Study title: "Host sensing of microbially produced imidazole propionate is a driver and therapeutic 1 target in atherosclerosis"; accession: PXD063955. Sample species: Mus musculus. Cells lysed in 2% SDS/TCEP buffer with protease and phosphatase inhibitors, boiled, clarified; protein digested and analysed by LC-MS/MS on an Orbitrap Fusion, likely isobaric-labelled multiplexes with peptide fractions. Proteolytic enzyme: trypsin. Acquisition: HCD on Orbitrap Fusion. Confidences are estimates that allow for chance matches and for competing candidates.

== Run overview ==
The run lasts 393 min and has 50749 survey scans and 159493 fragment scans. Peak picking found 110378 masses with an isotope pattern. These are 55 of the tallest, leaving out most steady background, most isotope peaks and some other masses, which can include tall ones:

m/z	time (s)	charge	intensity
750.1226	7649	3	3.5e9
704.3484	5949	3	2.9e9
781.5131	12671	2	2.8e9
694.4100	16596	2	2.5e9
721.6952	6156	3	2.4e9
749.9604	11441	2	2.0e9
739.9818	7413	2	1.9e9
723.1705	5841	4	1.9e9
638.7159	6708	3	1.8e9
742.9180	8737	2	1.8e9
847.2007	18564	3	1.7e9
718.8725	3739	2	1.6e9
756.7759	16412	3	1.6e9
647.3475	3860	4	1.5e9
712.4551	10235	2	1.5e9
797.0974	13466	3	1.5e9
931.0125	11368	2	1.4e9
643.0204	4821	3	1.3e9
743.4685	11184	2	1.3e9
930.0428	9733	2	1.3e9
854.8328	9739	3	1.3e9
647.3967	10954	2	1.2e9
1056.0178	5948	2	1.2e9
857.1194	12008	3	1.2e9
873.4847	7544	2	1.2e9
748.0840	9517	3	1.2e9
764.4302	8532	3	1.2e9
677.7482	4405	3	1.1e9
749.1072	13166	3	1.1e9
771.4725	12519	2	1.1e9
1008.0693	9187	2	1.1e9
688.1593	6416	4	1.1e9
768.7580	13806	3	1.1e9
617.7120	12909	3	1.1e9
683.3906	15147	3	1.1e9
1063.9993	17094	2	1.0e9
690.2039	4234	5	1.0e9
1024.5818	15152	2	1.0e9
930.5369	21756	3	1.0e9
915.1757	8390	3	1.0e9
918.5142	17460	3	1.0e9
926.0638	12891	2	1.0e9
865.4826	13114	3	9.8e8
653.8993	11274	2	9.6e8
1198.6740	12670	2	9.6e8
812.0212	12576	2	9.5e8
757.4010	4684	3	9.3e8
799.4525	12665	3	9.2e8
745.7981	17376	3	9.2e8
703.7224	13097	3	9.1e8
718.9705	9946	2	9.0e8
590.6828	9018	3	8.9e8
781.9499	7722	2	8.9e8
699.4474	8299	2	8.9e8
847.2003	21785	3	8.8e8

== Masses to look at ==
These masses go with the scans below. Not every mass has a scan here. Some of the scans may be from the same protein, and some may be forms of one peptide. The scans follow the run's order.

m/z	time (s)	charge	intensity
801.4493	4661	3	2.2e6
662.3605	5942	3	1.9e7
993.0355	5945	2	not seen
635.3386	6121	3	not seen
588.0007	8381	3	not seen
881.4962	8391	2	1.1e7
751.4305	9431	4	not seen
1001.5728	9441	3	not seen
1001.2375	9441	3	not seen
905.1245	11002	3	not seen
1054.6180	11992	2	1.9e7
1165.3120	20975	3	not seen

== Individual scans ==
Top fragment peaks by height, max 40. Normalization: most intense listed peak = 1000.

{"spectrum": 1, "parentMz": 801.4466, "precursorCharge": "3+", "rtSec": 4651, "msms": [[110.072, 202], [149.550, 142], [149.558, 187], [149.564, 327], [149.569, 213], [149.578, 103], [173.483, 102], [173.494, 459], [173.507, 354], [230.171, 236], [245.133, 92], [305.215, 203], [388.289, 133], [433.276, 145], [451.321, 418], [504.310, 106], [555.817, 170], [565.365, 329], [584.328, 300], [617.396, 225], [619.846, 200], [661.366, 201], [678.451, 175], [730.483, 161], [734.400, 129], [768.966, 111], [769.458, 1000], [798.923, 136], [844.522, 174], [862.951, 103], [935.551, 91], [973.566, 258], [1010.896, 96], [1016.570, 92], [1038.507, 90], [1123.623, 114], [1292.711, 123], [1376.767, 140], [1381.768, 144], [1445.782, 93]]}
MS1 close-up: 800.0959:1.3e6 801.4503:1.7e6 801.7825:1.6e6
Interpreted peaks: y1 +K[TMTpro] = 451.321, y2 +N = 565.365, y3 +L = 678.451, y5 +EQ = 935.551, y9 = 1292.711, b1 +[TMTpro]-Q = 433.276, b2 +A = 504.310, b3 +L = 617.396, b4 +L = 730.483, b5 +N = 844.522, b6 +E = 973.566, b7^2 +H = 555.817, b8^2 +G = 584.328, b9^2 +A = 619.846, b11^2 +TQ = 734.400, b12^2 +E = 798.923, b13^2 +Q = 862.951, b10-H2O^2 = 661.366, imm H = 110.072, intact tag = 305.215
Call: [TMTpro]-QALLNEHGATQEQLNK[TMTpro] (high)
Source protein: Hyaluronan mediated motility receptor (Hmmr, Q00547)

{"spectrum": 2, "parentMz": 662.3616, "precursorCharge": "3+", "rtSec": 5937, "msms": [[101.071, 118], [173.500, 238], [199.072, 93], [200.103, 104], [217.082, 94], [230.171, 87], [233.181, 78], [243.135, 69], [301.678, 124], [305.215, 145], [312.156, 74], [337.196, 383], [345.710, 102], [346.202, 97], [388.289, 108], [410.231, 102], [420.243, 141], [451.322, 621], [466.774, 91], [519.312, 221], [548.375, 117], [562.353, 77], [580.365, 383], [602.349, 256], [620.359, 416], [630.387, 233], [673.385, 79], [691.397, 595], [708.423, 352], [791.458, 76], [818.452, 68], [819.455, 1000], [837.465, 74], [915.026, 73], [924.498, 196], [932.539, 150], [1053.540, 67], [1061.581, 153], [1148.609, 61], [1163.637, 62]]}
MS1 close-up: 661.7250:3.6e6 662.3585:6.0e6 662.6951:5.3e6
Interpreted peaks: y1 +K[TMTpro] = 451.322, y2 +E = 580.365, y3 +Q = 708.423, y4 +E = 837.465, y5 +S = 924.498, y6 +E = 1053.540, b1 +[TMTpro]-D = 420.243, b2 +V = 519.312, b3 +T = 620.359, b4 +A = 691.397, b5 +Q = 819.455, b6 +L = 932.539, b7 +E = 1061.581, b8 +S = 1148.609, y2-H2O = 562.353, y3-H2O^2 = 345.710, y3-NH3^2 = 346.202, y4-H2O^2 = 410.231, b3-H2O = 602.349, b4-H2O = 673.385, a5 = 791.458, internal ES-H2O = 199.072, internal AQ = 200.103, internal ES = 217.082, internal LE = 243.135, imm Q = 101.071, intact tag = 305.215
Call: [TMTpro]-DVTAQLESEQEK[TMTpro] (high)
Source protein: Hyaluronan mediated motility receptor (Hmmr, Q00547)

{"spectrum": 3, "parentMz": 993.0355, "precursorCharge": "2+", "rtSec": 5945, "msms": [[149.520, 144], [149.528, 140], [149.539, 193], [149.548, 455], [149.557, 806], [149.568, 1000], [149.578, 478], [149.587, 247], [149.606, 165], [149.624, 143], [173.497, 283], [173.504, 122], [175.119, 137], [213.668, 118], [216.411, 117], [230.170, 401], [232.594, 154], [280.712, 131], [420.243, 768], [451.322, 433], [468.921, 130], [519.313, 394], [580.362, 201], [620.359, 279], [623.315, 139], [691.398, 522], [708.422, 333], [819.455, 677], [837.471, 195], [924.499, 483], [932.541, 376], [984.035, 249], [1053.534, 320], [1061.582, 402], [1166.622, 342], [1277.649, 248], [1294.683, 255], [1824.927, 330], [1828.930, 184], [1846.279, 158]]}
Same neutral mass as scan 2, in a different charge state and at about the same time. Recurring here: that scan's b6, b7, y1, y2, y3, y4, y5 and y6.
Interpreted peaks: y1 +K[TMTpro] = 451.322, y2 +E = 580.362, y3 +Q = 708.422, y4 +E = 837.471, y5 +S = 924.499, y6 +E = 1053.534, y7 +L = 1166.622, y8 +Q = 1294.683, b1 +[TMTpro]-D = 420.243, b2 +V = 519.313, b3 +T = 620.359, b4 +A = 691.398, b5 +Q = 819.455, b6 +L = 932.541, b7 +E = 1061.582, b9 +SE = 1277.649, prec-H2O^2 = 984.035
Call: [TMTpro]-DVTAQLESEQEK[TMTpro] (high)
Source protein: Hyaluronan mediated motility receptor (Hmmr, Q00547)

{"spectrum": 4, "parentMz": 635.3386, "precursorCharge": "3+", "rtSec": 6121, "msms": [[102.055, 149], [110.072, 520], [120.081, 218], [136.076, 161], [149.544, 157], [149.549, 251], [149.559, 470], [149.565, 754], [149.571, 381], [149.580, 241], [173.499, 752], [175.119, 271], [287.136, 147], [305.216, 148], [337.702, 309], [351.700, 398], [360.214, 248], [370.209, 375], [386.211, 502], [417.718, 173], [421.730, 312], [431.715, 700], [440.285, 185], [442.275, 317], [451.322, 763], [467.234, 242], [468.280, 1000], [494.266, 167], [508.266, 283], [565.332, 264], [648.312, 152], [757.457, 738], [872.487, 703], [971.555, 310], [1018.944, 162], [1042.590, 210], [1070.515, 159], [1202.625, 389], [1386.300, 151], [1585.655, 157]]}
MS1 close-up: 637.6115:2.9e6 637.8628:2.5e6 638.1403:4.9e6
Interpreted peaks: y1 +R = 175.119, y7 = 757.457, y8 +N[Deamidated] = 872.487, y9 +V = 971.555, y10 +A = 1042.590, y11 +C[Carbamidomethyl] = 1202.625, b1 +[TMTpro]-Y = 468.280, b2 +P = 565.332, b3^2 +H = 351.700, b4^2 +C[Carbamidomethyl] = 431.715, b5^2 +A = 467.234, y2-NH3 = 287.136, a1 = 440.285, imm E = 102.055, imm H = 110.072, imm Y = 136.076, intact tag = 305.216
Call: [TMTpro]-YPHC[Carbamidomethyl]AVN[Deamidated]GLLVAER (high)
Source protein: ER membrane protein complex subunit 8 (Emc8, O70378)

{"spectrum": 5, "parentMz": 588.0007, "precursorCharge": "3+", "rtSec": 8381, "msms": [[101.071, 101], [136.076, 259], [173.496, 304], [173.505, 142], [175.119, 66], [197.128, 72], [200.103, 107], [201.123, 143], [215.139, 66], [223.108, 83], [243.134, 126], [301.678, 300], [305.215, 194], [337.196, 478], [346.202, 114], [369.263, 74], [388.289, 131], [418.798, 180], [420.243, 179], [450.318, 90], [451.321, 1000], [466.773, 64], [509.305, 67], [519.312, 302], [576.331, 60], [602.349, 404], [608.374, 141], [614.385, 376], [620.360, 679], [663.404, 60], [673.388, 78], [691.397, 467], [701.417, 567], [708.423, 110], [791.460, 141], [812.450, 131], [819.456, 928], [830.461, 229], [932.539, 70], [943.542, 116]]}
Interpreted peaks: y1 +K[TMTpro] = 451.321, y2 +Y = 614.385, y3 +S = 701.417, y4 +E = 830.461, y5 +L = 943.542, b1 +[TMTpro]-D = 420.243, b2 +V = 519.312, b3 +T = 620.360, b4 +A = 691.397, b5 +Q = 819.456, b6 +L = 932.539, y4-H2O = 812.450, b3-H2O = 602.349, b4-H2O = 673.388, a4 = 663.404, a5 = 791.460, internal AQ = 200.103, internal VT = 201.123, internal LE-CO = 215.139, internal LE = 243.134, imm Q = 101.071, imm Y = 136.076, intact tag = 305.215
Call: [TMTpro]-DVTAQLESYK[TMTpro] (high)
Source protein: Hyaluronan mediated motility receptor (Hmmr, Q00547)

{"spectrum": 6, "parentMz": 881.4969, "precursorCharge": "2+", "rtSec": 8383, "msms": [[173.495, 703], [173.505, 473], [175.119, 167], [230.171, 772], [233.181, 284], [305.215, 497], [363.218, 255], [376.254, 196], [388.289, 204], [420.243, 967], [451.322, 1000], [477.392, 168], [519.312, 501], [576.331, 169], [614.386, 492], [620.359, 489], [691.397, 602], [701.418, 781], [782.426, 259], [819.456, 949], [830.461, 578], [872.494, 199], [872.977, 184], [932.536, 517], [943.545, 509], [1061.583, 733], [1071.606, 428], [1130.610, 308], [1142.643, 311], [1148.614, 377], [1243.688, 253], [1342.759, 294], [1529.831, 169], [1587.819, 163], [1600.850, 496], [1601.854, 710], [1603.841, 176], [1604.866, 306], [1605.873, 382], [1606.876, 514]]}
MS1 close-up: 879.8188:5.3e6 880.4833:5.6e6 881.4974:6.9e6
Same neutral mass as scan 5, at another charge and at about the same time. Shared peaks include that scan's b4, b5, b6, y1, y2, y3, y4 and y5.
Interpreted peaks: y1 +K[TMTpro] = 451.322, y2 +Y = 614.386, y3 +S = 701.418, y4 +E = 830.461, y5 +L = 943.545, y6 +Q = 1071.606, y7 +A = 1142.643, y8 +T = 1243.688, y9 +V = 1342.759, b1 +[TMTpro]-D = 420.243, b2 +V = 519.312, b3 +T = 620.359, b4 +A = 691.397, b5 +Q = 819.456, b6 +L = 932.536, b7 +E = 1061.583, b8 +S = 1148.614, b8-H2O = 1130.610, prec-H2O^2 = 872.494, intact tag = 305.215
Call: [TMTpro]-DVTAQLESYK[TMTpro] (high)
Source protein: Hyaluronan mediated motility receptor (Hmmr, Q00547)

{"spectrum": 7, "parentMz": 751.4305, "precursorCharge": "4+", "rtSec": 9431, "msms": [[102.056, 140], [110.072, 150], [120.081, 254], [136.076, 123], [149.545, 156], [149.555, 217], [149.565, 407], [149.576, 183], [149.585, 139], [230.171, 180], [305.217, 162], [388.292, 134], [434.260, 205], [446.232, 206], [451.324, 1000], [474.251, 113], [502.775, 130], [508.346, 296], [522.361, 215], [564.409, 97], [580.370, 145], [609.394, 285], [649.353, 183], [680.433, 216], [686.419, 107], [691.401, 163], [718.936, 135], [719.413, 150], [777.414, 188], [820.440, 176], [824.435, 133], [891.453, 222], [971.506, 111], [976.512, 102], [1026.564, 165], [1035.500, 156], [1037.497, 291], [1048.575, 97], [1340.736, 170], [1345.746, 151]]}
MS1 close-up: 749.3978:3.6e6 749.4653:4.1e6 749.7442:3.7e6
Interpreted peaks: y1 +K[TMTpro] = 451.324, y2 +A = 522.361, y3 +S = 609.394, y4 +A = 680.433, b1 +[TMTpro]-E = 434.260, b3 +SQ = 649.353, b4 +Q = 777.414, b5 +N = 891.453, b13^2 = 1048.575, imm E = 102.056, intact tag = 305.217
Call: [TMTpro]-ESQQNLNIDK[TMTpro]DTTLLASAK[TMTpro] selected as M+1 (high)
Source protein: Hyaluronan mediated motility receptor (Hmmr, Q00547)

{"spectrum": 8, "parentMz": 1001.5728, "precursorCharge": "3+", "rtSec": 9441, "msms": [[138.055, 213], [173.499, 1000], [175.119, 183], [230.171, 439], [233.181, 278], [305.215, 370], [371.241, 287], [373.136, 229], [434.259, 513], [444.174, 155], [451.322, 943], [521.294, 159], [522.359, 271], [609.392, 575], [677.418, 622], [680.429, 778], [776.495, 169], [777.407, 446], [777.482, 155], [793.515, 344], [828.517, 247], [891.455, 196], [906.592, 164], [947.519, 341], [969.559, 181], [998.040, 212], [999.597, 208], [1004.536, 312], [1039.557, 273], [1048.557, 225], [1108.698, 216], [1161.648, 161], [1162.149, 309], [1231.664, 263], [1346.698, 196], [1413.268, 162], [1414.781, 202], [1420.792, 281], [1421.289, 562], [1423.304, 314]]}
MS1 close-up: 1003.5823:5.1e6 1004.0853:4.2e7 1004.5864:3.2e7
Interpreted peaks: y1 +K[TMTpro] = 451.322, y2 +A = 522.359, y3 +S = 609.392, y4 +A = 680.429, y5 +L = 793.515, y6 +L = 906.592, y8 +TT = 1108.698, y10^2 +K[TMTpro]D = 828.517, y13^2 +NID = 999.597, b1 +[TMTpro]-E = 434.259, b2 +S = 521.294, b4 +QQ = 777.407, b5 +N = 891.455, b6 +L = 1004.536, b8 +NI = 1231.664, b9 +D = 1346.698, b11^2 +K[TMTpro]D = 947.519, b12^2 +T = 998.040, b13^2 +T = 1048.557, b15^2 +LL = 1161.648, y5-NH3 = 776.495, b13-H2O^2 = 1039.557, intact tag = 305.215, b15^2 13C = 1162.149
Call: [TMTpro]-ESQQNLNIDK[TMTpro]DTTLLASAK[TMTpro] selected as M+1 (high)
Source protein: Hyaluronan mediated motility receptor (Hmmr, Q00547)

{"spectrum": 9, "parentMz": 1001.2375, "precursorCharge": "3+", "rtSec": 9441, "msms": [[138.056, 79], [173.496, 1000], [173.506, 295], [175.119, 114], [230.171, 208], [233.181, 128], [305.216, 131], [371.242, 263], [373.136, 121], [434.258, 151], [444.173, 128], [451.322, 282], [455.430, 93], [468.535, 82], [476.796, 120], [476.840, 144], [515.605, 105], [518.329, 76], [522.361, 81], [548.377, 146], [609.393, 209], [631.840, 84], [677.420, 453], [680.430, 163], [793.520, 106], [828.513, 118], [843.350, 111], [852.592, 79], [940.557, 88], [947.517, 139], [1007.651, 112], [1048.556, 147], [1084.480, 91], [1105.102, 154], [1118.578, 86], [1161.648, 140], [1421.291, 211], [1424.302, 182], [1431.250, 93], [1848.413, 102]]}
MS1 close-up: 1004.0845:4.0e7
Interpreted peaks: y1 +K[TMTpro] = 451.322, y2 +A = 522.361, y3 +S = 609.393, y4 +A = 680.430, y5 +L = 793.520, y7 +TL = 1007.651, y10^2 +K[TMTpro]DT = 828.513, b1 +[TMTpro]-E = 434.258, b7 = 1118.578, b11^2 = 947.517, b13^2 +TT = 1048.556, b14^2 +L = 1105.102, b15^2 +L = 1161.648, intact tag = 305.216
Call: [TMTpro]-ESQQNLNIDK[TMTpro]DTTLLASAK[TMTpro] (high)
Source protein: Hyaluronan mediated motility receptor (Hmmr, Q00547)

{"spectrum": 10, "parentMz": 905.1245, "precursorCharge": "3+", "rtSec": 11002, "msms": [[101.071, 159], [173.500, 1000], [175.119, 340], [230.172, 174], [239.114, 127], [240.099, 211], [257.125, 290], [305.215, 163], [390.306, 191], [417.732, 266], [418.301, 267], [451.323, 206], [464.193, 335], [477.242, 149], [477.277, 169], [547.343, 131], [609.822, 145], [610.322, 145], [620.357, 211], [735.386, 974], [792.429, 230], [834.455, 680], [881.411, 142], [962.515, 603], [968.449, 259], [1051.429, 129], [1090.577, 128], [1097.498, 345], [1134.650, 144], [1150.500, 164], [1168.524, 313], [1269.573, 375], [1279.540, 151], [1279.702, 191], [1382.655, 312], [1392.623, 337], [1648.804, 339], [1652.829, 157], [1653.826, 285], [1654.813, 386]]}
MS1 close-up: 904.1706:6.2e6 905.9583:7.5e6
Interpreted peaks: y1 +R = 175.119, y7 = 881.411, y8 +S = 968.449, y9 +E = 1097.498, y10 +A = 1168.524, y11 +T = 1269.573, y12 +L = 1382.655, b3 +[TMTpro]-SVE = 620.357, b4 +D = 735.386, b5 +V = 834.455, b6 +Q = 962.515, b7 +Q = 1090.577, internal QQ = 257.125, imm Q = 101.071, intact tag = 305.215
Call: [TMTpro]-SVEDVQQQILTAESTNQEYAR (high)
Source protein: Hyaluronan mediated motility receptor (Hmmr, Q00547)

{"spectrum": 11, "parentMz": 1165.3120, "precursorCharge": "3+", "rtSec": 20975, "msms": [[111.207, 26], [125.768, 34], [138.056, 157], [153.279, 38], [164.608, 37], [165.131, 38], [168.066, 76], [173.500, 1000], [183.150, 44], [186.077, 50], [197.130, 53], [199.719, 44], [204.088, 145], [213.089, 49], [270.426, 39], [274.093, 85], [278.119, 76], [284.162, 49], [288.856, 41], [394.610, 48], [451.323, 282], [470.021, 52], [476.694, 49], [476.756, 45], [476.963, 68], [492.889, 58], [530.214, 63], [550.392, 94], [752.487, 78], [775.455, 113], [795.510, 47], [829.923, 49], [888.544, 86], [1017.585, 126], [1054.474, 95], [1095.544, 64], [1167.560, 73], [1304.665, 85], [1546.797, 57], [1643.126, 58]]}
Interpreted peaks: none made
Call: none found

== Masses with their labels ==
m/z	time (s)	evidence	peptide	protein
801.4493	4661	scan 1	[TMTpro]-QALLNEHGATQEQLNK[TMTpro]	Hmmr
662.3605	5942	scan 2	[TMTpro]-DVTAQLESEQEK[TMTpro]	Hmmr
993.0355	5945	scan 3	[TMTpro]-DVTAQLESEQEK[TMTpro]	Hmmr
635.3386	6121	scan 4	[TMTpro]-YPHC[Carbamidomethyl]AVN[Deamidated]GLLVAER	Emc8
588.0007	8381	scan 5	[TMTpro]-DVTAQLESYK[TMTpro]	Hmmr
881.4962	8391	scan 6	[TMTpro]-DVTAQLESYK[TMTpro]	Hmmr
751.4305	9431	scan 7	[TMTpro]-ESQQNLNIDK[TMTpro]DTTLLASAK[TMTpro] selected as M+1	Hmmr
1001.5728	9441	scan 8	[TMTpro]-ESQQNLNIDK[TMTpro]DTTLLASAK[TMTpro] selected as M+1	Hmmr
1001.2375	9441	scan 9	[TMTpro]-ESQQNLNIDK[TMTpro]DTTLLASAK[TMTpro]	Hmmr
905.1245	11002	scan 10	[TMTpro]-SVEDVQQQILTAESTNQEYAR	Hmmr
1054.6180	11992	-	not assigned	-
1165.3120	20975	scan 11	not assigned	-

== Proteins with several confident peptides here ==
- Scans 1, 2, 3, 5, 6, 7, 8, 9 and 10: 5 peptides of Hyaluronan mediated motility receptor (Hmmr, Q00547). These scans cover residues 49-67, 475-486, 538-547, 574-594 and 689-704 of its 794 residues.